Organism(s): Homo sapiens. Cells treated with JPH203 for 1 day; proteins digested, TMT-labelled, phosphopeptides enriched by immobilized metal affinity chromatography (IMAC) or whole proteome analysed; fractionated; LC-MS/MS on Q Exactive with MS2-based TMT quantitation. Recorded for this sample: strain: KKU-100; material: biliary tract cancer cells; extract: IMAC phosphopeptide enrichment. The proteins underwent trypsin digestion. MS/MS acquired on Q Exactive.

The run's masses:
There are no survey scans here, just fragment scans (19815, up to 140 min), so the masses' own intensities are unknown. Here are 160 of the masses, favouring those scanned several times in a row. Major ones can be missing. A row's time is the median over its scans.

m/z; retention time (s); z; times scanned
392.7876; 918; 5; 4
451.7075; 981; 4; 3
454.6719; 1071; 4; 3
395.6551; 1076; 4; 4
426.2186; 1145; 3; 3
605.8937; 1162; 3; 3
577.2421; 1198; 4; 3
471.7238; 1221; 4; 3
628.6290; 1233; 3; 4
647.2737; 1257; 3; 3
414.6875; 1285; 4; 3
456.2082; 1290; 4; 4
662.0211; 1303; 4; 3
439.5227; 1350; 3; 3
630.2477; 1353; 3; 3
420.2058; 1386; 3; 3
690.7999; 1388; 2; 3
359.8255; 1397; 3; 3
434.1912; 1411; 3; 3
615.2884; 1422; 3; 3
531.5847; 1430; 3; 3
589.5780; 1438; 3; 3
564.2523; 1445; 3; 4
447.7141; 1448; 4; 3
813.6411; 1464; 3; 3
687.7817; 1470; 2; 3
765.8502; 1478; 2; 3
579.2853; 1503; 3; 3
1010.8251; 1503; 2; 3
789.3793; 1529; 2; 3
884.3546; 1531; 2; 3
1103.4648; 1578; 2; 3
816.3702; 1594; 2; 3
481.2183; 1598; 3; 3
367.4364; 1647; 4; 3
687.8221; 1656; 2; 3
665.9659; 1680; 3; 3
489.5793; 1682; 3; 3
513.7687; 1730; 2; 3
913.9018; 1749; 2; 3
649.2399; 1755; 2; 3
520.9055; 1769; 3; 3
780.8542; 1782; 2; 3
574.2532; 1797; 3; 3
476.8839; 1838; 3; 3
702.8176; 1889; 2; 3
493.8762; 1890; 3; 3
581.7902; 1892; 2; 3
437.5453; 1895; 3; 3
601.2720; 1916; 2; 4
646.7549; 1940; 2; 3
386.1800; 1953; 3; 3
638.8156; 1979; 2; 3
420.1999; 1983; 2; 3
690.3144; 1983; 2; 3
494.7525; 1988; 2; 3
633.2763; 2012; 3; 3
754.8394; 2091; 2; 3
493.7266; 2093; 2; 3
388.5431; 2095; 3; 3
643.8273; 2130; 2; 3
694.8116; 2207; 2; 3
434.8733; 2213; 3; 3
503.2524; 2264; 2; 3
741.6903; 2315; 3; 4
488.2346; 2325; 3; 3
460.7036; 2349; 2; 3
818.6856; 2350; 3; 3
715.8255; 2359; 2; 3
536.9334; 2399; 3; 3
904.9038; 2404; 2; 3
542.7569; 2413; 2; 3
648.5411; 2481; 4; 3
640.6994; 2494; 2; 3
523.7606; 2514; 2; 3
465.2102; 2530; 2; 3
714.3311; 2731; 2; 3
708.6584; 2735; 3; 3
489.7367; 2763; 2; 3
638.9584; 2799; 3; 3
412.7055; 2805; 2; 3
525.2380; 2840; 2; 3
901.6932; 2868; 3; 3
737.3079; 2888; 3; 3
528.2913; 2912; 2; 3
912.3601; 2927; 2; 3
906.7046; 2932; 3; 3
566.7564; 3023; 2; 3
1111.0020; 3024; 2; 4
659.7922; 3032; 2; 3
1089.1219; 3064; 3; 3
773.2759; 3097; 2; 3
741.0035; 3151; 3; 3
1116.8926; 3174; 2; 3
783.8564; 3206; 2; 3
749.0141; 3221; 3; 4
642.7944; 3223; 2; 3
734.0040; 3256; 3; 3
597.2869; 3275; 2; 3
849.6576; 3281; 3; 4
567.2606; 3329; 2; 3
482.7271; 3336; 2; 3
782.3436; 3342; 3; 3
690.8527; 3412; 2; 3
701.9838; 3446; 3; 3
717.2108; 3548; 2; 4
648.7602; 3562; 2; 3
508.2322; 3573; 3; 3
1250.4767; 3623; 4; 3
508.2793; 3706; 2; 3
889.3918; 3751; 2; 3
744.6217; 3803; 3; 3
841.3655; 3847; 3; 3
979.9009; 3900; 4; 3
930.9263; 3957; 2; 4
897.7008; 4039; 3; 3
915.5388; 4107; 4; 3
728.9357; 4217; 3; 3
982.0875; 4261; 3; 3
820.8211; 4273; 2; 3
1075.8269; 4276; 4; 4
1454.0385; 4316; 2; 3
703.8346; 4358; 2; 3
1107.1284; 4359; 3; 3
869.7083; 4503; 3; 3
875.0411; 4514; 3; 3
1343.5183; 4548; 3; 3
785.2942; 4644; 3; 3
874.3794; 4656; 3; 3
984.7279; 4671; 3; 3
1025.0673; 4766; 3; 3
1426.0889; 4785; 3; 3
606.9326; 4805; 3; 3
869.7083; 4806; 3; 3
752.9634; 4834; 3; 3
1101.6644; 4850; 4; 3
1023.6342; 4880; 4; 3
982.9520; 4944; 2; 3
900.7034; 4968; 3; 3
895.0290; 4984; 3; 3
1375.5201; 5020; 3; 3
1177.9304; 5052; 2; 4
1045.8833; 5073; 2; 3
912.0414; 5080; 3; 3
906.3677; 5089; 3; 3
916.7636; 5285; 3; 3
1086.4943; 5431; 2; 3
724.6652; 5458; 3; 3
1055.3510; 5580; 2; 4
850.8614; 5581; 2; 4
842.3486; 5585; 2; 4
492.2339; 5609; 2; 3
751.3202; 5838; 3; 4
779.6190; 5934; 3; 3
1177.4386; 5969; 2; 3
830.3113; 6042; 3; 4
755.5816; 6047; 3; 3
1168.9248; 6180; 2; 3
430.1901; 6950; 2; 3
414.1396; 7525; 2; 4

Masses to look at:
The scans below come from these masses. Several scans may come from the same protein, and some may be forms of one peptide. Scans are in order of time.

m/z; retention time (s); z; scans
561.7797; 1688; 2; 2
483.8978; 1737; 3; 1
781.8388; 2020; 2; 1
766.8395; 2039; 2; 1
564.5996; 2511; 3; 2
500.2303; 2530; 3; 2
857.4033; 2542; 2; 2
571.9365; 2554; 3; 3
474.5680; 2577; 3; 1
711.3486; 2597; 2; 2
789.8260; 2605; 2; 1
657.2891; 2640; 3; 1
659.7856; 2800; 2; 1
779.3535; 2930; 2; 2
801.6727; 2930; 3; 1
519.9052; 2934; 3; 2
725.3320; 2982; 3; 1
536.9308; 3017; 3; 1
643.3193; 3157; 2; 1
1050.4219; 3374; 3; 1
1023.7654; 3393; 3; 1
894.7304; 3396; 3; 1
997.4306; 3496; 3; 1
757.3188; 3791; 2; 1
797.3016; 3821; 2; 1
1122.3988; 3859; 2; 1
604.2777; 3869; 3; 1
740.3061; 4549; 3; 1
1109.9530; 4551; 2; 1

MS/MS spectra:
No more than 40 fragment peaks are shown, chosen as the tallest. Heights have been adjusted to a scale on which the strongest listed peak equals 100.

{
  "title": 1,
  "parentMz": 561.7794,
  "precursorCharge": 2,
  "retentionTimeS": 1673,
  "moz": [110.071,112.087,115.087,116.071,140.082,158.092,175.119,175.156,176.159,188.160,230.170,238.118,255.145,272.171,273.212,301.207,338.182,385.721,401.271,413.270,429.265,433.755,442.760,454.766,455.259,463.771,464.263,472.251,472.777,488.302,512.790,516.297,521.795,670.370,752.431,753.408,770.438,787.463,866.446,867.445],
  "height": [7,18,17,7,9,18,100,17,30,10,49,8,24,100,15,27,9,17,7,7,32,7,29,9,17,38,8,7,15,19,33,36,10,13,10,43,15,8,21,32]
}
Marked peaks:
* 112.087 = imm. R-NH3
* 158.092 = y1-NH3
* 175.119 = y1
* 230.170 = whole tag
* 255.145 = y2-NH3
* 272.171 = y2
* 273.212 = a1
* 301.207 = b1
* 401.271 = a2
* 429.265 = b2
* 488.302 = a3
* 512.790 = parent-H3PO4²⁺
* 516.297 = b3
* 670.370 = b5
* 753.408 = b6-H3PO4
Plausible peptides: {"(+229.16)-AQSPGT(+79.97)PR": 0.98}

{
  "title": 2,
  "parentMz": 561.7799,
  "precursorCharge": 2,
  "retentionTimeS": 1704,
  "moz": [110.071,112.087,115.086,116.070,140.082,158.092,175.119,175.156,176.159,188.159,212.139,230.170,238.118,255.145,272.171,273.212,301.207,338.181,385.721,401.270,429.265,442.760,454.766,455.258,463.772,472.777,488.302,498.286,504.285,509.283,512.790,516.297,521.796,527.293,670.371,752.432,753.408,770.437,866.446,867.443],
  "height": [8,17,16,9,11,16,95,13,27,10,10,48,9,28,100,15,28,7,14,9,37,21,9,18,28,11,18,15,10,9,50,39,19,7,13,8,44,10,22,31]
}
The same precursor as scan 1. Shared peaks include that scan's b1, b2, b3, b5, y1 and y2.
Marked peaks:
* 112.087 = imm. R-NH3
* 158.092 = y1-NH3
* 175.119 = y1
* 230.170 = whole tag
* 255.145 = y2-NH3
* 272.171 = y2
* 273.212 = a1
* 301.207 = b1
* 401.270 = a2
* 429.265 = b2
* 488.302 = a3
* 498.286 = b3-H2O
* 509.283 = y5-H3PO4
* 512.790 = parent-H3PO4²⁺
* 516.297 = b3
* 670.371 = b5
* 753.408 = b6-H3PO4
Plausible peptides: {"(+229.16)-AQSPGT(+79.97)PR": 0.80, "(+229.16)-AQS(+79.97)PGTPR": 0.20}
Positional isomers that this scan does not fully resolve.

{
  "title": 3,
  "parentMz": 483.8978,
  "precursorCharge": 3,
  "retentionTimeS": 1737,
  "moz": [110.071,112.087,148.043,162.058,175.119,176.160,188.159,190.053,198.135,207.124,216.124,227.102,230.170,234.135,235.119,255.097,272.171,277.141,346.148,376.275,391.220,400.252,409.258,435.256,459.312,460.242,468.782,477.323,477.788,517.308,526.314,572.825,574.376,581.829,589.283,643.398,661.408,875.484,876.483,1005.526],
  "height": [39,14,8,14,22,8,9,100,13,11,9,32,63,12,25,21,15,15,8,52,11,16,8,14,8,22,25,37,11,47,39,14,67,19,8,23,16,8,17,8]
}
Marked peaks:
* 112.087 = imm. R-NH3
* 162.058 = a1
* 175.119 = y1
* 190.053 = b1
* 230.170 = whole tag
* 255.097 = b2-CH4SO
* 400.252 = y4-H2O²⁺
* 409.258 = y4²⁺
* 517.308 = y6-H3PO4²⁺
* 581.829 = y7-H3PO4²⁺
Plausible peptides: {"(+42.01)-M(+15.99)EFS(+79.97)ERK(+229.16)R": 0.60}

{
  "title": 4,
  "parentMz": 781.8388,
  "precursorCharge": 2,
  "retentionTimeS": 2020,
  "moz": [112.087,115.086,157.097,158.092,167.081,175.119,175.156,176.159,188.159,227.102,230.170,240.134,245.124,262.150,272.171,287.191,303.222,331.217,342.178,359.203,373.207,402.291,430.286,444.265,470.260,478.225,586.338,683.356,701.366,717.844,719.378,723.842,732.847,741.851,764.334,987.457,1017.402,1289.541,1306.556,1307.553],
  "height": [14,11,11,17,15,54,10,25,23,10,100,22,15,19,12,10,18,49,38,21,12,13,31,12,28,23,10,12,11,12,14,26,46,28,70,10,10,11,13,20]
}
Marked peaks:
* 112.087 = imm. R-NH3
* 158.092 = y1-NH3
* 175.119 = y1
* 230.170 = whole tag
* 245.124 = y2-NH3
* 262.150 = y2
* 303.222 = a1
* 331.217 = b1
* 342.178 = y3-NH3
* 359.203 = y3
* 402.291 = a2
* 430.286 = b2
* 586.338 = b4-H3PO4
* 701.366 = b5-H3PO4
* 732.847 = parent-H3PO4²⁺
* 764.334 = y7
Plausible peptides: {"(+229.16)-TVSS(+79.97)DGC(+57.02)STPSR": 0.60, "(+229.16)-TVS(+79.97)SDGC(+57.02)STPSR": 0.40}
Positional isomers that this scan does not fully resolve.

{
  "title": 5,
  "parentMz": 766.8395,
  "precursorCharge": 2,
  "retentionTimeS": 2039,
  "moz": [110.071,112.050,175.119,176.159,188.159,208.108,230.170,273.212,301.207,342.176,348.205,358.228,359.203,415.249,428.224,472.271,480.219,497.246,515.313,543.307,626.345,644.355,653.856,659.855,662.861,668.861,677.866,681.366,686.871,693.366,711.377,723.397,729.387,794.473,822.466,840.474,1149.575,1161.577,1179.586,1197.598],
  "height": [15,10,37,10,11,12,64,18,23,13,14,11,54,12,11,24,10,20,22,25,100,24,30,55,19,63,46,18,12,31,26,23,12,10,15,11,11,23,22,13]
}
Marked peaks:
* 175.119 = y1
* 230.170 = whole tag
* 273.212 = a1
* 301.207 = b1
* 342.176 = y3-NH3
* 358.228 = b2
* 359.203 = y3
* 415.249 = b3
* 428.224 = y4-H3PO4
* 472.271 = b4
* 515.313 = a5
* 543.307 = b5
* 626.345 = b6-H3PO4
* 711.377 = y7-H3PO4
* 723.397 = b7-H3PO4
* 822.466 = b8-H3PO4
Plausible peptides: {"(+229.16)-AGGGAT(+79.97)PVSS(+79.97)PSR": 0.75, "(+229.16)-AGGGATPVS(+79.97)S(+79.97)PSR": 0.20}
Positional isomers that this scan does not fully resolve.

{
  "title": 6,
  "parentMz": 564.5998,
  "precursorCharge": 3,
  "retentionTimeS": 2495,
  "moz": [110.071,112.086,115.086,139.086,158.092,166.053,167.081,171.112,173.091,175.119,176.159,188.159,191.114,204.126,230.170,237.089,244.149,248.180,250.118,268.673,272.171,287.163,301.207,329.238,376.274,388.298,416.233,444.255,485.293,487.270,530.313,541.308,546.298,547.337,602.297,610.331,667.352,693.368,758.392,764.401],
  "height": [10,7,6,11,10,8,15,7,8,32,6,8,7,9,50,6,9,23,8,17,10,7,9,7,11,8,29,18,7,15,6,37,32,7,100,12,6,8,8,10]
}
Marked peaks:
* 112.086 = imm. R-NH3
* 158.092 = y1-NH3
* 173.091 = internal-TA
* 175.119 = y1
* 230.170 = whole tag
* 301.207 = b1
* 416.233 = b2
* 444.255 = y4
* 487.270 = b3
* 541.308 = y5
* 602.297 = b4
* 610.331 = y6-H3PO4
Plausible peptides: {"(+229.16)-ADADPSPTS(+79.97)PPTAR": 0.85, "(+229.16)-ADADPS(+79.97)PTSPPTAR": 0.10}
Positional isomers that this scan does not fully resolve.

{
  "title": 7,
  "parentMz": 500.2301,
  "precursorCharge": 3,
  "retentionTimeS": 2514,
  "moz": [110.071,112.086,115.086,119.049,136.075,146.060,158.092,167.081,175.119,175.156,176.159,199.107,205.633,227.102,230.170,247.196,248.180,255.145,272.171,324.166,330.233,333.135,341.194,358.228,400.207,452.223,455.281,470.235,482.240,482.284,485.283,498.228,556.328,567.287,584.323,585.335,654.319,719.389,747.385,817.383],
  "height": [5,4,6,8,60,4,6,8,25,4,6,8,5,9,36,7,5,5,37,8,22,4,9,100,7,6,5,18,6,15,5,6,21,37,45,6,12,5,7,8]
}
Marked peaks:
* 112.086 = imm. R-NH3
* 136.075 = imm. Y
* 158.092 = y1-NH3
* 175.119 = y1
* 199.107 = internal-PE-CO
* 227.102 = internal-PE
* 230.170 = whole tag
* 255.145 = y2-NH3
* 272.171 = y2
* 330.233 = a1
* 333.135 = y5²⁺
* 341.194 = y3-H3PO4
* 358.228 = b1
* 455.281 = b2
* 470.235 = y4-H3PO4
* 556.328 = a3
* 584.323 = b3
* 654.319 = y6-H3PO4
* 719.389 = a4
* 747.385 = b4
* 817.383 = b5-NH3
Plausible peptides: {"(+229.16)-QPEYSPES(+79.97)PR": 0.99}

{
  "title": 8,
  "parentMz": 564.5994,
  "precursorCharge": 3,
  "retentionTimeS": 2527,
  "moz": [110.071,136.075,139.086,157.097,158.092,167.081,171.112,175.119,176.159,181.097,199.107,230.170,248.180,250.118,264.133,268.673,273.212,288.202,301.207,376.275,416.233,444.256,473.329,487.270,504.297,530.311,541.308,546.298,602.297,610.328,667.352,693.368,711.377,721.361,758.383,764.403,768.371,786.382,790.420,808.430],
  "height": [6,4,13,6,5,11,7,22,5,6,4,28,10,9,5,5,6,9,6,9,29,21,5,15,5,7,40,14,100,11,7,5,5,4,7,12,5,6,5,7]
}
Same precursor as scan 6. The peaks in common include that scan's b1, b2, b3, b4, y1, y4 and y5.
Marked peaks:
* 158.092 = y1-NH3
* 171.112 = internal-PT-CO
* 175.119 = y1
* 181.097 = internal-PT-H2O
* 199.107 = internal-PT
* 230.170 = whole tag
* 273.212 = a1
* 301.207 = b1
* 416.233 = b2
* 444.256 = y4
* 487.270 = b3
* 541.308 = y5
* 602.297 = b4
* 610.328 = y6-H3PO4
* 711.377 = y7-H3PO4
* 758.383 = a6
* 768.371 = b6-H2O
* 786.382 = b6
* 808.430 = y8-H3PO4
Plausible peptides: {"(+229.16)-ADADPSPTS(+79.97)PPTAR": 0.95}

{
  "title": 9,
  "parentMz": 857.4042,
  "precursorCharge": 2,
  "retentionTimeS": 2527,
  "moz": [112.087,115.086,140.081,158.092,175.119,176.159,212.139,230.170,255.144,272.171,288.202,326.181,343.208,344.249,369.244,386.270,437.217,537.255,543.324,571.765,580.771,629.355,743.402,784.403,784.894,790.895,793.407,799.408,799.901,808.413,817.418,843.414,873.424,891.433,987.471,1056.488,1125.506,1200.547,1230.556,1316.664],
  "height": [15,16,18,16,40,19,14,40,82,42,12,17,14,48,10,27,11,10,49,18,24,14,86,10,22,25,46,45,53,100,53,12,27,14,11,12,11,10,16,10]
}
Marked peaks:
* 112.087 = imm. R-NH3
* 158.092 = y1-NH3
* 175.119 = y1
* 230.170 = whole tag
* 255.144 = y2-NH3
* 272.171 = y2
* 326.181 = y3-NH3
* 343.208 = y3
* 386.270 = b1
* 437.217 = b6-H3PO4²⁺
* 537.255 = b8-H3PO4²⁺
* 543.324 = y5
* 580.771 = b9-H3PO4²⁺
* 629.355 = b4-H3PO4
* 743.402 = y7
* 808.413 = parent-H3PO4²⁺
* 873.424 = b6-H3PO4
* 987.471 = y9
* 1056.488 = y10-H3PO4
* 1230.556 = y12-H3PO4
Plausible peptides: {"(+229.16)-RSSS(+79.97)EDAESLAPR": 0.90}

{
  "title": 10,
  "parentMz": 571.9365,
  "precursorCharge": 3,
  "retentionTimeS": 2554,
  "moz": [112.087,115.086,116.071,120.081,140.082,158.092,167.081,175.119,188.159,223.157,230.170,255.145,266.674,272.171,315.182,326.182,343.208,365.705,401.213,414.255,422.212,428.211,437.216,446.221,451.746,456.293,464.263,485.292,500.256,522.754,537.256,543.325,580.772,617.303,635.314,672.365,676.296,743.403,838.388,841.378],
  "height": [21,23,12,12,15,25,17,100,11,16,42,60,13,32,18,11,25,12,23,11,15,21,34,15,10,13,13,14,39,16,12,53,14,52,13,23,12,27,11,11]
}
The same neutral mass as scan 9, in a different charge state and at about the same time. The peaks in common include scan 9's y1, y2, y3, y5 and y7.
Marked peaks:
* 112.087 = imm. R-NH3
* 158.092 = y1-NH3
* 175.119 = y1
* 230.170 = whole tag
* 255.145 = y2-NH3
* 272.171 = y2
* 315.182 = b4-H3PO4²⁺
* 326.182 = y3-NH3
* 343.208 = y3
* 437.216 = b6-H3PO4²⁺
* 456.293 = y4
* 537.256 = b8-H3PO4²⁺
* 543.325 = y5
* 580.772 = b9-H3PO4²⁺
* 672.365 = y6
* 743.403 = y7
Plausible peptides: {"(+229.16)-RSSS(+79.97)EDAESLAPR": 0.60, "(+229.16)-RSS(+79.97)SEDAESLAPR": 0.20, "(+229.16)-RS(+79.97)SSEDAESLAPR": 0.15}
Positional isomers that this scan does not fully resolve.

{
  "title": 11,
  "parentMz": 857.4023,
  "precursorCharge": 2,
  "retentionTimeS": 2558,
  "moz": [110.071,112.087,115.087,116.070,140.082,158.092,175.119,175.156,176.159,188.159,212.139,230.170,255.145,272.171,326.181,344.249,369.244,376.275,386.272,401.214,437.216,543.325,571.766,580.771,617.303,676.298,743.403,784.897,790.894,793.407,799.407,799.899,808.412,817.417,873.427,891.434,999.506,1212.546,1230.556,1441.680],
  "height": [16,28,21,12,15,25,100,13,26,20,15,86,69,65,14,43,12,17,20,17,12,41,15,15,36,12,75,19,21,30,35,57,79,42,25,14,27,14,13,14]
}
Marked peaks:
* 112.087 = imm. R-NH3
* 158.092 = y1-NH3
* 175.119 = y1
* 230.170 = whole tag
* 255.145 = y2-NH3
* 272.171 = y2
* 326.181 = y3-NH3
* 386.272 = b1
* 437.216 = b6-H3PO4²⁺
* 543.325 = y5
* 580.771 = b9-H3PO4²⁺
* 743.403 = y7
* 808.412 = parent-H3PO4²⁺
* 873.427 = b6-H3PO4
* 1230.556 = y12-H3PO4
Plausible peptides: {"(+229.16)-RSSS(+79.97)EDAESLAPR": 0.40, "(+229.16)-RS(+79.97)SSEDAESLAPR": 0.30, "(+229.16)-RSS(+79.97)SEDAESLAPR": 0.25}
Positional isomers that this scan does not fully resolve.

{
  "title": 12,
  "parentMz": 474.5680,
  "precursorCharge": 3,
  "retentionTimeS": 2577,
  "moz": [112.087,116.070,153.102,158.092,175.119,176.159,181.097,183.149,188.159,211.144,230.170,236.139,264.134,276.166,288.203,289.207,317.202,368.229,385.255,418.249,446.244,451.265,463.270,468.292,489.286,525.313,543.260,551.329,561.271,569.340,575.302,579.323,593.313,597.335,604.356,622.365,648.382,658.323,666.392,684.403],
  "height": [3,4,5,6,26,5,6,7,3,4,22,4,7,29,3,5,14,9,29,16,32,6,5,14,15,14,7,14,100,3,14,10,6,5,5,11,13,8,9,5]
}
Marked peaks:
* 112.087 = imm. R-NH3
* 158.092 = y1-NH3
* 175.119 = y1
* 183.149 = internal-PI-CO
* 211.144 = internal-PI
* 230.170 = whole tag
* 288.203 = y2
* 289.207 = a1
* 317.202 = b1
* 368.229 = y3-NH3
* 385.255 = y3
* 418.249 = a2
* 446.244 = b2
* 468.292 = y4-H3PO4
* 543.260 = b3-H2O
* 561.271 = b3
* 569.340 = y5-H3PO4
* 658.323 = b4
* 666.392 = y6-H3PO4
Plausible peptides: {"(+229.16)-SEDPPTT(+79.97)PIR": 0.95}

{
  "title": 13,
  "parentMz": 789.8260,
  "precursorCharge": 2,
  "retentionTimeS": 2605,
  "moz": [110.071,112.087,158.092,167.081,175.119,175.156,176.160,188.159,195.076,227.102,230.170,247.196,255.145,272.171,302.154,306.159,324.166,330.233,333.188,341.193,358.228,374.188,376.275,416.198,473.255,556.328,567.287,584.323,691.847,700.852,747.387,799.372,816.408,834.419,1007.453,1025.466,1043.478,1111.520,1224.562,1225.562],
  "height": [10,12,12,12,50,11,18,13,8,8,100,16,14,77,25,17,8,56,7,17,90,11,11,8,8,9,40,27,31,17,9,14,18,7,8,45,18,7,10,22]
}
Compared with scan 7, the neutral mass is about 79.97 Da heavier. Recurring here: that scan's b1, b3, b4, y1 and y2.
Marked peaks:
* 112.087 = imm. R-NH3
* 158.092 = y1-NH3
* 175.119 = y1
* 227.102 = internal-PE
* 230.170 = whole tag
* 255.145 = y2-NH3
* 272.171 = y2
* 330.233 = a1
* 341.193 = y3-H3PO4
* 358.228 = b1
* 556.328 = a3
* 584.323 = b3
* 747.387 = b4
* 816.408 = b5-H3PO4
Plausible peptides: {"(+229.16)-QPEYS(+79.97)PES(+79.97)PR": 0.99}

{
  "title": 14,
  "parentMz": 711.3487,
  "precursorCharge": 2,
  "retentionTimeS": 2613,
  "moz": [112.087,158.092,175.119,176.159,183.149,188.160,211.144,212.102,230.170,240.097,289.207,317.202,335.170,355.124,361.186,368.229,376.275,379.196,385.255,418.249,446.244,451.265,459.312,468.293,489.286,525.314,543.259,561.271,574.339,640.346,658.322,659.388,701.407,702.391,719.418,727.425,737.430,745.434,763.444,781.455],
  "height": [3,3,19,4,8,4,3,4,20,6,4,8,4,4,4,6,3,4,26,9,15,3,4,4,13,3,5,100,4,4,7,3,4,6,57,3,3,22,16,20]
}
Same neutral mass as scan 12, at another charge. The peaks in common include scan 12's b1, b2, b3, b4, y1 and y3.
Marked peaks:
* 112.087 = imm. R-NH3
* 158.092 = y1-NH3
* 175.119 = y1
* 183.149 = internal-PI-CO
* 211.144 = internal-PI
* 230.170 = whole tag
* 289.207 = a1
* 317.202 = b1
* 368.229 = y3-NH3
* 385.255 = y3
* 418.249 = a2
* 446.244 = b2
* 468.293 = y4-H3PO4
* 543.259 = b3-H2O
* 561.271 = b3
* 658.322 = b4
* 763.444 = y7-H3PO4
Plausible peptides: {"(+229.16)-SEDPPTT(+79.97)PIR": 0.95, "(+229.16)-SEDPPT(+79.97)TPIR": 0.05}
Positional isomers that this scan does not fully resolve.

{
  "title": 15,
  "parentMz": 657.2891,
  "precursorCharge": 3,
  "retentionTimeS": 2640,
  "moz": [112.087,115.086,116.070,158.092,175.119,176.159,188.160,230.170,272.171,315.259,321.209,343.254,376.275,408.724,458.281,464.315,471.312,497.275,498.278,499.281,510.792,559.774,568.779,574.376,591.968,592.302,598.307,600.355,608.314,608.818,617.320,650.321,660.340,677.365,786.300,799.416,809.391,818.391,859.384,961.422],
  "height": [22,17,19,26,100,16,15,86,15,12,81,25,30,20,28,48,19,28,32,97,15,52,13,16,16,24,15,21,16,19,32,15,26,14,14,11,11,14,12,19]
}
Marked peaks:
* 112.087 = imm. R-NH3
* 158.092 = y1-NH3
* 175.119 = y1
* 230.170 = whole tag
* 315.259 = a1
* 343.254 = b1
* 408.724 = b5²⁺
* 458.281 = b2
* 660.340 = b4
* 799.416 = b5-NH3
Plausible peptides: {"(+229.16)-LDSDRVS(+79.97)S(+79.97)ASSTAER": 0.30, "(+229.16)-LDSDRVSS(+79.97)ASS(+79.97)TAER": 0.10, "(+229.16)-LDSDRVSS(+79.97)AS(+79.97)STAER": 0.10, "(+229.16)-LDSDRVSS(+79.97)ASST(+79.97)AER": 0.10}
Positional isomers that this scan does not fully resolve.

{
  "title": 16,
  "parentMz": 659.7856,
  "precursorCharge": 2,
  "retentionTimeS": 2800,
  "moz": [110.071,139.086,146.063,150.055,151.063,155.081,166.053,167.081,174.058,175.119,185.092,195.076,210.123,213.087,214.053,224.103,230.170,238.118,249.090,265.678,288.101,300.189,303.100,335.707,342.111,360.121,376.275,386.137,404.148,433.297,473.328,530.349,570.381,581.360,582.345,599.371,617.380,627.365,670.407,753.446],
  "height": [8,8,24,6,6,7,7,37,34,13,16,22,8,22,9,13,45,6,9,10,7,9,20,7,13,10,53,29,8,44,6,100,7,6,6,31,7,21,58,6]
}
Marked peaks:
* 146.063 = a1
* 155.081 = internal-PG
* 174.058 = b1
* 230.170 = whole tag
* 249.090 = internal-TM(+15.99)
* 300.189 = y4-H3PO4²⁺
* 303.100 = b2
* 335.707 = y5-H3PO4²⁺
* 376.275 = y1
* 386.137 = b3-H2O
* 404.148 = b3
* 433.297 = y2
* 530.349 = y3
* 599.371 = y4-H3PO4
* 670.407 = y5-H3PO4
Plausible peptides: {"(+42.01)-METM(+15.99)AS(+79.97)PGK(+229.16)": 0.99}

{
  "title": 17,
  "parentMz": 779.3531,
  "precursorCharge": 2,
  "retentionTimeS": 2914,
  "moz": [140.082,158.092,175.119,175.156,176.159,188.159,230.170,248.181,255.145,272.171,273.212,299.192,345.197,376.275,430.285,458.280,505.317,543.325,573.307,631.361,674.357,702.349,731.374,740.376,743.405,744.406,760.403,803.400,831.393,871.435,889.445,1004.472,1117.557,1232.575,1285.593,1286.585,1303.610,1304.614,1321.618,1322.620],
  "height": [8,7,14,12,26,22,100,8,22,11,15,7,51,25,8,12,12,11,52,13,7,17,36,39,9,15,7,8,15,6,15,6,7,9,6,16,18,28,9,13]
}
Against scan 9, this peptide measures about 156.10 Da lighter. The peaks in common include that scan's y1, y2, y5 and y7.
Marked peaks:
* 158.092 = y1-NH3
* 175.119 = y1
* 230.170 = whole tag
* 255.145 = y2-NH3
* 272.171 = y2
* 543.325 = y5
* 743.405 = y7
* 1285.593 = b11-H3PO4
Plausible peptides: {"(+229.16)-S(+79.97)SSEDAESLAPR": 0.70, "(+229.16)-SSS(+79.97)EDAESLAPR": 0.10, "(+229.16)-SS(+79.97)SEDAESLAPR": 0.10}
Positional isomers that this scan does not fully resolve.

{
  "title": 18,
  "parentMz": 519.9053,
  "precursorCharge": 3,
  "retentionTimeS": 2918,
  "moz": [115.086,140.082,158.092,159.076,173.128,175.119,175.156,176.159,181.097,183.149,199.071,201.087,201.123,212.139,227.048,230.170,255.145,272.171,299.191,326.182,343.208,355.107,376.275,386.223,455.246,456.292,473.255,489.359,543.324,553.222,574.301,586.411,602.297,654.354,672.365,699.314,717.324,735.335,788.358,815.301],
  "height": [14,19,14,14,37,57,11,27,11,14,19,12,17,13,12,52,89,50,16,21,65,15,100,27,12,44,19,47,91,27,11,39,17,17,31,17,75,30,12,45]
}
Against scan 9, this peptide measures about 156.10 Da lighter. The peaks in common include scan 9's y1, y2, y3 and y5.
Marked peaks:
* 158.092 = y1-NH3
* 173.128 = internal-SL-CO
* 175.119 = y1
* 201.087 = internal-AE
* 201.123 = internal-SL
* 230.170 = whole tag
* 255.145 = y2-NH3
* 272.171 = y2
* 326.182 = y3-NH3
* 343.208 = y3
* 386.223 = b2-H3PO4
* 456.292 = y4
* 473.255 = b3-H3PO4
* 543.324 = y5
* 553.222 = b3-H2O
* 602.297 = b4-H3PO4
* 654.354 = y6-H2O
* 672.365 = y6
* 717.324 = b5-H3PO4
* 788.358 = b6-H3PO4
* 815.301 = b5
Plausible peptides: {"(+229.16)-S(+79.97)SSEDAESLAPR": 0.80, "(+229.16)-SS(+79.97)SEDAESLAPR": 0.15}
Positional isomers that this scan does not fully resolve.

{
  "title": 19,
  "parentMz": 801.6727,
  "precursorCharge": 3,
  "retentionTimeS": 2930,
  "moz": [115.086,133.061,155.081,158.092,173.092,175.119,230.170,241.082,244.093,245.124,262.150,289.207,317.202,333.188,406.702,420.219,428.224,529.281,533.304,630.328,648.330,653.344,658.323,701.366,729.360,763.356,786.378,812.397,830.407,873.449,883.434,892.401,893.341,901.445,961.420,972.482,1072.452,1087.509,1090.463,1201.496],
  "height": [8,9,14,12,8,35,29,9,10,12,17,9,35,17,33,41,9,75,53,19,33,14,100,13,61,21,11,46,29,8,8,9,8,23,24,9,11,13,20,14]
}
Marked peaks:
* 155.081 = internal-AT-H2O
* 158.092 = y1-NH3
* 173.092 = internal-AT
* 175.119 = y1
* 230.170 = whole tag
* 244.093 = internal-DQ
* 245.124 = y2-NH3
* 262.150 = y2
* 289.207 = a1
* 317.202 = b1
* 333.188 = y3
* 420.219 = y4
* 529.281 = b3
* 533.304 = y5
* 630.328 = a4
* 648.330 = y6
* 658.323 = b4
* 701.366 = a5
* 729.360 = b5
* 763.356 = y7
* 812.397 = b6-H2O
* 830.407 = b6
* 873.449 = a7
* 883.434 = b7-H2O
* 892.401 = y8
* 901.445 = b7
* 961.420 = y9-H3PO4
* 972.482 = b8
* 1087.509 = b9
* 1090.463 = y10-H3PO4
Plausible peptides: {"(+229.16)-SPDEATAADQES(+79.97)EDDLSASR": 0.99}

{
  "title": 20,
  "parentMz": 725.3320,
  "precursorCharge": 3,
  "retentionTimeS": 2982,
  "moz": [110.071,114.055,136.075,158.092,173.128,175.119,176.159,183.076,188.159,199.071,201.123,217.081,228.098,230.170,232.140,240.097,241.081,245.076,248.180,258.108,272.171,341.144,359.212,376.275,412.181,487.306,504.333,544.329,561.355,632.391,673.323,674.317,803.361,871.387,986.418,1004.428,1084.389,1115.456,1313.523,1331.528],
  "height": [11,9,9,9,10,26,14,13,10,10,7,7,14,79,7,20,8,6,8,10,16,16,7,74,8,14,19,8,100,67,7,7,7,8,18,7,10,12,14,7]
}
Marked peaks:
* 114.055 = b1
* 173.128 = internal-SL-CO
* 183.076 = b2-H2O
* 199.071 = internal-ES-H2O
* 201.123 = internal-SL
* 217.081 = internal-ES
* 230.170 = whole tag
* 240.097 = b3-H2O
* 245.076 = internal-ED
* 258.108 = b3
* 341.144 = b4-H2O
* 376.275 = y1
* 412.181 = b5-H2O
* 487.306 = y2-NH3
* 504.333 = y2
* 544.329 = y3-NH3
* 561.355 = y3
* 632.391 = y4
* 673.323 = b7
* 871.387 = b9-H3PO4
* 986.418 = b10-H3PO4
* 1084.389 = b10
* 1115.456 = b11-H3PO4
* 1331.528 = b13-H3PO4
Plausible peptides: {"(+42.01)-ASGTASRS(+79.97)EDEESLAGQK(+229.16)": 0.80, "(+42.01)-ASGT(+79.97)ASRSEDEESLAGQK(+229.16)": 0.10, "(+42.01)-ASGTAS(+79.97)RSEDEESLAGQK(+229.16)": 0.05}
Positional isomers that this scan does not fully resolve.

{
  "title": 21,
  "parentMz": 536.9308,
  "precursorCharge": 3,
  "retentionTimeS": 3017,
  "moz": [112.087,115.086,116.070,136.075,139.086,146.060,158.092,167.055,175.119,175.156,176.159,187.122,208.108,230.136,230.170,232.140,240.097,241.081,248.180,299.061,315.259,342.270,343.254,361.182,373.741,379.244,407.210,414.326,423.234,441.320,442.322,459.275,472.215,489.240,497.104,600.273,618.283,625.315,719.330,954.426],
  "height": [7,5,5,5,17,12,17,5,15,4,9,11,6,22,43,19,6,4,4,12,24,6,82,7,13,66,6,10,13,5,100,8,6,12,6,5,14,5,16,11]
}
Marked peaks:
* 112.087 = imm. R-NH3
* 158.092 = y1-NH3
* 175.119 = y1
* 230.170 = whole tag
* 232.140 = y2
* 315.259 = a1
* 343.254 = b1
* 361.182 = y3
* 414.326 = a2
* 442.322 = b2
* 472.215 = y4-NH3
* 489.240 = y4
* 600.273 = y5-H2O
* 618.283 = y5
* 719.330 = y6
Plausible peptides: {"(+229.16)-IVPSS(+79.97)PTEQEGR": 0.85, "(+229.16)-IVPS(+79.97)SPTEQEGR": 0.15}
Positional isomers that this scan does not fully resolve.

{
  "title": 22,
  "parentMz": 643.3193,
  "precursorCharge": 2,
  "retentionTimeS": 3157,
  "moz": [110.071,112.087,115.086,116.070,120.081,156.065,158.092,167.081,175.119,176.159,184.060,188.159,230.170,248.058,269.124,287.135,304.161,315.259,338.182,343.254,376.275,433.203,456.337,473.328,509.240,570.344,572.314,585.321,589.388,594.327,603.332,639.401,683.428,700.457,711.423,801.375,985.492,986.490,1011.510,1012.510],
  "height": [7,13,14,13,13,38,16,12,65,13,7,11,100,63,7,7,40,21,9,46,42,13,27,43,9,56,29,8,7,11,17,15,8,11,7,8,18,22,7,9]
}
Marked peaks:
* 112.087 = imm. R-NH3
* 158.092 = y1-NH3
* 175.119 = y1
* 230.170 = whole tag
* 287.135 = y2-NH3
* 304.161 = y2
* 315.259 = a1
* 343.254 = b1
* 433.203 = y3
* 456.337 = b2
* 594.327 = parent-H3PO4²⁺
Plausible peptides: {"(+229.16)-LITS(+79.97)EEER": 0.30, "(+229.16)-LIT(+79.97)SEEER": 0.25}
Positional isomers that this scan does not fully resolve.

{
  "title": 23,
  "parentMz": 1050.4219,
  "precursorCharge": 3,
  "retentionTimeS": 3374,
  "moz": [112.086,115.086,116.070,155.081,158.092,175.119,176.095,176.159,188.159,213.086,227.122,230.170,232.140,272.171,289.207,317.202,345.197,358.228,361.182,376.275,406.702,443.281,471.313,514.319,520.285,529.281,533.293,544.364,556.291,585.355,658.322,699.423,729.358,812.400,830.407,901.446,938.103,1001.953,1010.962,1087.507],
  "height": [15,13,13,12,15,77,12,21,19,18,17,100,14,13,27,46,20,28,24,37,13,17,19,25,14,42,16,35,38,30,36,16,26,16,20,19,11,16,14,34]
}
Marked peaks:
* 112.086 = imm. R-NH3
* 158.092 = y1-NH3
* 175.119 = y1
* 230.170 = whole tag
* 289.207 = a1
* 317.202 = b1
* 529.281 = b3
* 658.322 = b4
* 729.358 = b5
* 812.400 = b6-H2O
* 830.407 = b6
* 901.446 = b7
* 1087.507 = b9
Plausible peptides: {"(+229.16)-SPDEATAADQES(+79.97)EDDLSAS(+79.97)RTS(+79.97)LER": 0.10, "(+229.16)-SPDEATAADQES(+79.97)EDDLS(+79.97)AS(+79.97)RTSLER": 0.10, "(+229.16)-SPDEATAADQESEDDLS(+79.97)AS(+79.97)RTS(+79.97)LER": 0.10, "(+229.16)-SPDEATAADQES(+79.97)EDDLS(+79.97)ASRTS(+79.97)LER": 0.10}
Positional isomers that this scan does not fully resolve.

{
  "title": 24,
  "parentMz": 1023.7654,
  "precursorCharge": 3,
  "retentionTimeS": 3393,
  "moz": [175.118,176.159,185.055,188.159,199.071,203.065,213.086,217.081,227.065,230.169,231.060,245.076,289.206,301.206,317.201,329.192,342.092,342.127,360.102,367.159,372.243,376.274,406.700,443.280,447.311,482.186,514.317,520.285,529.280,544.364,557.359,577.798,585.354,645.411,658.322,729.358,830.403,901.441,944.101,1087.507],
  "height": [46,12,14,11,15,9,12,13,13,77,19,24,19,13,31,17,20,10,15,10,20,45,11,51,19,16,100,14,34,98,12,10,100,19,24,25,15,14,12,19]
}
Marked peaks:
* 175.118 = y1
* 230.169 = whole tag
* 289.206 = a1
* 317.201 = b1
* 342.092 = internal-EDD-H2O
* 342.127 = internal-PDE
* 360.102 = internal-EDD
* 529.280 = b3
* 658.322 = b4
* 729.358 = b5
* 830.403 = b6
* 901.441 = b7
* 1087.507 = b9
Plausible peptides: {"(+229.16)-SPDEATAADQES(+79.97)EDDLSAS(+79.97)RTSLER": 0.10, "(+229.16)-SPDEATAADQESEDDLSAS(+79.97)RTS(+79.97)LER": 0.10, "(+229.16)-SPDEATAADQES(+79.97)EDDLSASRTS(+79.97)LER": 0.10, "(+229.16)-SPDEATAADQESEDDLS(+79.97)AS(+79.97)RTSLER": 0.10}
Positional isomers that this scan does not fully resolve.

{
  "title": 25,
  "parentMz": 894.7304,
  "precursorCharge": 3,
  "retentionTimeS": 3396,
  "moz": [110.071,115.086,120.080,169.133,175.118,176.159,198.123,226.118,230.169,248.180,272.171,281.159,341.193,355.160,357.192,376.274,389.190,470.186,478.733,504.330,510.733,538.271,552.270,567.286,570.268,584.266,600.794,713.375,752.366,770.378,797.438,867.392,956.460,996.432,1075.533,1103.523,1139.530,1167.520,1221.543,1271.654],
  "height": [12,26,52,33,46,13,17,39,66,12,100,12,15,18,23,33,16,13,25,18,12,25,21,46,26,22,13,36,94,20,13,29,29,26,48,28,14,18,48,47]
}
Marked peaks:
* 120.080 = imm. F
* 175.118 = y1
* 198.123 = internal-PQ-CO
* 226.118 = internal-PQ
* 230.169 = whole tag
* 272.171 = y2
* 341.193 = y3-H3PO4
* 355.160 = internal-PQE
* 389.190 = b4²⁺
* 470.186 = internal-PQEN(+0.98)
* 510.733 = b7²⁺
* 567.286 = y5-H3PO4
* 584.266 = b8²⁺
* 713.375 = b4-CH4SO
* 752.366 = y7-H3PO4
* 867.392 = y8-H3PO4
* 956.460 = b7-CH4SO
* 996.432 = y9-H3PO4
* 1103.523 = b8-CH4SO
* 1139.530 = a8
* 1167.520 = b8
* 1221.543 = y11-H3PO4
Plausible peptides: {"(+229.16)-RM(+15.99)EDEGGFPVPQEN(+0.98)GQPES(+79.97)PR": 0.90}

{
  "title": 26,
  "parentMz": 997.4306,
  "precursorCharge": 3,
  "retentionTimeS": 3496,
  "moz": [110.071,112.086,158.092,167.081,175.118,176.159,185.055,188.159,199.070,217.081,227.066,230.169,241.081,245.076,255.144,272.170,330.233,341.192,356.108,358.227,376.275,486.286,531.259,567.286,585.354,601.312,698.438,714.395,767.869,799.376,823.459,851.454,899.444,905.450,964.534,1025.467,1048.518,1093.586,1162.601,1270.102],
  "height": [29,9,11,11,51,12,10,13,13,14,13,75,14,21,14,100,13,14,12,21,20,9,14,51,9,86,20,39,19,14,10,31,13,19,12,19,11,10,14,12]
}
Compared with scan 13, this peptide measures about 1411.63 Da heavier. Recurring here: scan 13's b1, y1 and y2.
Marked peaks:
* 110.071 = imm. H
* 112.086 = imm. R-NH3
* 158.092 = y1-NH3
* 175.118 = y1
* 230.169 = whole tag
* 255.144 = y2-NH3
* 272.170 = y2
* 330.233 = a1
* 341.192 = y3-H3PO4
* 358.227 = b1
* 486.286 = b2
* 567.286 = y5-H3PO4
* 601.312 = b3
* 714.395 = b4
* 823.459 = a5
* 851.454 = b5
* 964.534 = b6
* 1093.586 = b7
* 1162.601 = b8-H3PO4
Plausible peptides: {"(+229.16)-QQDLHLES(+79.97)PQRQPEYS(+79.97)PES(+79.97)PR": 0.75, "(+229.16)-QQDLHLESPQRQPEY(+79.97)S(+79.97)PES(+79.97)PR": 0.15, "(+229.16)-QQDLHLES(+79.97)PQRQPEY(+79.97)SPES(+79.97)PR": 0.10}
Positional isomers that this scan does not fully resolve.

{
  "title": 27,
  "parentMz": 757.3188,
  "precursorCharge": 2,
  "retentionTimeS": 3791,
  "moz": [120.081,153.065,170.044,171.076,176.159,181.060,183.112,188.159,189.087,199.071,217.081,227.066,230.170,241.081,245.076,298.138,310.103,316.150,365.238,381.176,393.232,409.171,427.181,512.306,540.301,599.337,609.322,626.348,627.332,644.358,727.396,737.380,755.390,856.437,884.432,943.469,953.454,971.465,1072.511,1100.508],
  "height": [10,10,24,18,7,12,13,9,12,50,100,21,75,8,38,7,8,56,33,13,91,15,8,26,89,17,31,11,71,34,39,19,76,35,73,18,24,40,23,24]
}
Marked peaks:
* 120.081 = imm. F
* 217.081 = y2-H3PO4
* 230.170 = whole tag
* 316.150 = y3-H3PO4
* 365.238 = a1
* 393.232 = b1
* 512.306 = a2
* 540.301 = b2
* 599.337 = a3
* 609.322 = b3-H2O
* 627.332 = b3
* 727.396 = a4
* 737.380 = b4-H2O
* 755.390 = b4
* 856.437 = a5
* 884.432 = b5
* 943.469 = a6
* 953.454 = b6-H2O
* 971.465 = b6
* 1072.511 = a7
* 1100.508 = b7
Plausible peptides: {"(+229.16)-YFSQESEVS(+79.97)E": 0.99}

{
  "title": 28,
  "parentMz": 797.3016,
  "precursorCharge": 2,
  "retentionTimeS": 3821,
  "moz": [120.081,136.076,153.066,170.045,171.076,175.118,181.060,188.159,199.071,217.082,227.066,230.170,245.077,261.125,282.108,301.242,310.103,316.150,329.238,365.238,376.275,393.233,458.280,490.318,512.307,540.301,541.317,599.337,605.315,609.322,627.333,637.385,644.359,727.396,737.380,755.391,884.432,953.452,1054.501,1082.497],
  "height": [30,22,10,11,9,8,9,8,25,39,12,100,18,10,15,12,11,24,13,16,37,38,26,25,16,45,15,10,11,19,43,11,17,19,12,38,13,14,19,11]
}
Relative to scan 27, the neutral mass is about 79.97 Da heavier. Recurring here: that scan's b1, b2, b3, b4 and b5.
Marked peaks:
* 120.081 = imm. F
* 136.076 = imm. Y
* 217.082 = y2-H3PO4
* 230.170 = whole tag
* 316.150 = y3-H3PO4
* 365.238 = a1
* 393.233 = b1
* 512.307 = a2
* 540.301 = b2
* 599.337 = a3
* 609.322 = b3-H2O
* 627.333 = b3
* 727.396 = a4
* 737.380 = b4-H2O
* 755.391 = b4
* 884.432 = b5
* 953.452 = b6-H3PO4
* 1082.497 = b7-H3PO4
Plausible peptides: {"(+229.16)-YFSQES(+79.97)EVS(+79.97)E": 0.99}

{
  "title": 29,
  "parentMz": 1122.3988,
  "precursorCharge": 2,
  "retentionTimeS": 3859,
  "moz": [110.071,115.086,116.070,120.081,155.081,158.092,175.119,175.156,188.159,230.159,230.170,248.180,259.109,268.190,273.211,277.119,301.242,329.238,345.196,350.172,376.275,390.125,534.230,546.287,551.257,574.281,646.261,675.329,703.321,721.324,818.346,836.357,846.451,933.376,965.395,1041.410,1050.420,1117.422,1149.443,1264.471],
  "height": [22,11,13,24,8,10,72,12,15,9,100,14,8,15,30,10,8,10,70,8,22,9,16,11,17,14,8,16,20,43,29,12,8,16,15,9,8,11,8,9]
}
Marked peaks: no assignments
Plausible peptides: no reliable match

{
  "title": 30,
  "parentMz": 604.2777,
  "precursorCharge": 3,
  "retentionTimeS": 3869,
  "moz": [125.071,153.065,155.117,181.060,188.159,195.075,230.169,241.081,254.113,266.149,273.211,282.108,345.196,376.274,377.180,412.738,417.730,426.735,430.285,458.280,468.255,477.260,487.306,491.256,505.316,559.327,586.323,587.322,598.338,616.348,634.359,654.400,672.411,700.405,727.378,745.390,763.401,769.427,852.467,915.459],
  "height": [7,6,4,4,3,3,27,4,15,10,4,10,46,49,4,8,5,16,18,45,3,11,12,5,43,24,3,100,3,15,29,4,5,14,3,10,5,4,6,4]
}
Marked peaks:
* 230.169 = whole tag
* 345.196 = b1
* 376.274 = y1
* 430.285 = a2
* 458.280 = b2
* 487.306 = y2-H2O
* 505.316 = y2
* 559.327 = a3
* 587.322 = b3
* 616.348 = y3-H2O
* 634.359 = y3
* 672.411 = a4
* 700.405 = b4
* 745.390 = y4-H2O
* 763.401 = y4
* 769.427 = b5-H3PO4
Plausible peptides: {"(+229.16)-DIEIS(+79.97)T(+79.97)EEEK(+229.16)": 0.99}

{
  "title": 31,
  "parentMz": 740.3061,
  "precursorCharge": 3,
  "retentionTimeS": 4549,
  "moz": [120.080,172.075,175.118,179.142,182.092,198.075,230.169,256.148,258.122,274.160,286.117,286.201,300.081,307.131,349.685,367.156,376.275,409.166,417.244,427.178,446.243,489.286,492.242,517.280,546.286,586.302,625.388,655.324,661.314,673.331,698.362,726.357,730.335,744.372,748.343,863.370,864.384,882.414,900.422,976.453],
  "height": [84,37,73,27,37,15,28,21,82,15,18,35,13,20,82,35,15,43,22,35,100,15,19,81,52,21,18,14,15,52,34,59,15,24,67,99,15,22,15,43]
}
Marked peaks:
* 120.080 = imm. F
* 175.118 = y1
* 230.169 = whole tag
* 417.244 = y3
* 446.243 = b2
* 489.286 = a3
* 517.280 = b3
* 546.286 = y4
* 586.302 = b4-H3PO4
* 661.314 = y5
* 673.331 = b5-H3PO4
* 730.335 = y6-H2O
* 744.372 = b6-H3PO4
* 748.343 = y6
* 863.370 = y7
* 976.453 = y8
Plausible peptides: {"(+229.16)-TDAS(+79.97)SAS(+79.97)SFLDSDELER": 0.35, "(+229.16)-TDAS(+79.97)SASS(+79.97)FLDSDELER": 0.25, "(+229.16)-TDASS(+79.97)AS(+79.97)SFLDSDELER": 0.20, "(+229.16)-TDASS(+79.97)ASS(+79.97)FLDSDELER": 0.15}
Positional isomers that this scan does not fully resolve.

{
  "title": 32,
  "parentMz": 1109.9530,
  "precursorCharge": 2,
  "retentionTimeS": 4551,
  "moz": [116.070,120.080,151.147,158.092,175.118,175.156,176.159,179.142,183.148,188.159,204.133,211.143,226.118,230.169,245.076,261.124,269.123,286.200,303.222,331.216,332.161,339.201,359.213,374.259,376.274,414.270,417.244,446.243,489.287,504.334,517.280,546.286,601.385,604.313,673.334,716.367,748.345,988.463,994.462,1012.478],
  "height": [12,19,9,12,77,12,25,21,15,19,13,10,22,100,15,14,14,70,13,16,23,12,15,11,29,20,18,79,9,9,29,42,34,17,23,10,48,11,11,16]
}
Marked peaks:
* 120.080 = imm. F
* 158.092 = y1-NH3
* 175.118 = y1
* 230.169 = whole tag
* 245.076 = internal-DE
* 303.222 = a1
* 331.216 = b1
* 417.244 = y3
* 446.243 = b2
* 489.287 = a3
* 517.280 = b3
* 546.286 = y4
* 604.313 = b4
* 673.334 = b5-H3PO4
* 748.345 = y6
Plausible peptides: {"(+229.16)-TDASS(+79.97)ASS(+79.97)FLDSDELER": 0.40, "(+229.16)-TDASS(+79.97)AS(+79.97)SFLDSDELER": 0.40, "(+229.16)-TDASSAS(+79.97)S(+79.97)FLDSDELER": 0.15}
Positional isomers that this scan does not fully resolve.

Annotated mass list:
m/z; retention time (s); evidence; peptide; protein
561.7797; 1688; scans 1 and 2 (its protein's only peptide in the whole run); (+229.16)-AQSPGT(+79.97)PR; KANK1 (rests on one peptide)
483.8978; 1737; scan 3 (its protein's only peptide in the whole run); (+42.01)-M(+15.99)EFS(+79.97)ERK(+229.16)R (uncertain); BEND7, if the peptide is right (rests on one peptide)
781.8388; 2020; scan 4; (+229.16)-TVSS(+79.97)DGC(+57.02)STPSR (site uncertain); TP53BP1
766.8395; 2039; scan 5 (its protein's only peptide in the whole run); (+229.16)-AGGGAT(+79.97)PVSS(+79.97)PSR (site uncertain); MTCL1 (rests on one peptide)
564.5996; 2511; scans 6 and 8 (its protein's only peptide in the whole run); (+229.16)-ADADPSPTS(+79.97)PPTAR; UCKL1 (rests on one peptide)
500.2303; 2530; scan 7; (+229.16)-QPEYSPES(+79.97)PR; CCDC86
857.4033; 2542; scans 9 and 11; (+229.16)-RSSS(+79.97)EDAESLAPR; LARP7
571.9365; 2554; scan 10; (+229.16)-RSSS(+79.97)EDAESLAPR (site uncertain); LARP7
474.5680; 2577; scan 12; (+229.16)-SEDPPTT(+79.97)PIR; TP53BP1
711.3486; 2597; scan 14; (+229.16)-SEDPPTT(+79.97)PIR (site uncertain); TP53BP1
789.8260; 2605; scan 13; (+229.16)-QPEYS(+79.97)PES(+79.97)PR; CCDC86
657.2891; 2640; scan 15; (+229.16)-LDSDRVS(+79.97)S(+79.97)ASSTAER (only a guess); AFDN, if the peptide is right
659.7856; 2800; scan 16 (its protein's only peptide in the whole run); (+42.01)-METM(+15.99)AS(+79.97)PGK(+229.16); KPNA6 (rests on one peptide)
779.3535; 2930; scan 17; (+229.16)-S(+79.97)SSEDAESLAPR (site uncertain); LARP7
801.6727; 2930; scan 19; (+229.16)-SPDEATAADQES(+79.97)EDDLSASR; FARP1
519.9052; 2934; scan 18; (+229.16)-S(+79.97)SSEDAESLAPR (site uncertain); LARP7
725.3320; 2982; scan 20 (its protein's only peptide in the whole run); (+42.01)-ASGTASRS(+79.97)EDEESLAGQK(+229.16) (site uncertain); MCRS1 (rests on one peptide)
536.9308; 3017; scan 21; (+229.16)-IVPSS(+79.97)PTEQEGR (site uncertain); TP53BP1
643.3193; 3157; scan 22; (+229.16)-LITS(+79.97)EEER (only a guess); TP53BP1, if the peptide is right
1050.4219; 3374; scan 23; (+229.16)-SPDEATAADQES(+79.97)EDDLSAS(+79.97)RTS(+79.97)LER (only a guess); FARP1, if the peptide is right
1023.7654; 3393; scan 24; (+229.16)-SPDEATAADQES(+79.97)EDDLSAS(+79.97)RTSLER (only a guess); FARP1, if the peptide is right
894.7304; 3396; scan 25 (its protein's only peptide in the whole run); (+229.16)-RM(+15.99)EDEGGFPVPQEN(+0.98)GQPES(+79.97)PR; FAM83H (rests on one peptide)
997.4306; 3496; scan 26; (+229.16)-QQDLHLES(+79.97)PQRQPEYS(+79.97)PES(+79.97)PR (site uncertain); CCDC86
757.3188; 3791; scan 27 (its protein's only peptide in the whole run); (+229.16)-YFSQESEVS(+79.97)E; KRT80 (or a close relative), a contaminant (rests on one peptide)
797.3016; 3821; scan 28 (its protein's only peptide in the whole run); (+229.16)-YFSQES(+79.97)EVS(+79.97)E; KRT80 (or a close relative), a contaminant (rests on one peptide)
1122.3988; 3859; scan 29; unlabelled; -
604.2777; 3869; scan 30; (+229.16)-DIEIS(+79.97)T(+79.97)EEEK(+229.16); LARP7
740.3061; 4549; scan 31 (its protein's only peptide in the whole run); (+229.16)-TDAS(+79.97)SAS(+79.97)SFLDSDELER (site uncertain); RBM39 (rests on one peptide)
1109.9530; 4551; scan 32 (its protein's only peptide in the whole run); (+229.16)-TDASS(+79.97)ASS(+79.97)FLDSDELER (site uncertain); RBM39 (rests on one peptide)

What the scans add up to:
- Scans 4, 12, 14 and 21: 3 peptides of TP53-binding protein 1 (TP53BP1, Q12888). These scans cover residues 313-324, 376-387 and 1050-1059 of its 1972 residues. Scan 22 may belong here too.
- Scans 7, 13 and 26: 2 peptides of Coiled-coil domain-containing protein 86 (CCDC86, Q9H6F5). These scans cover residues 95-115 of its 360 residues.
- Scans 9, 10, 11, 17, 18 and 30: 3 peptides of La-related protein 7 (LARP7, Q4G0J3). These scans cover residues 297-309 and 333-342 of its 582 residues.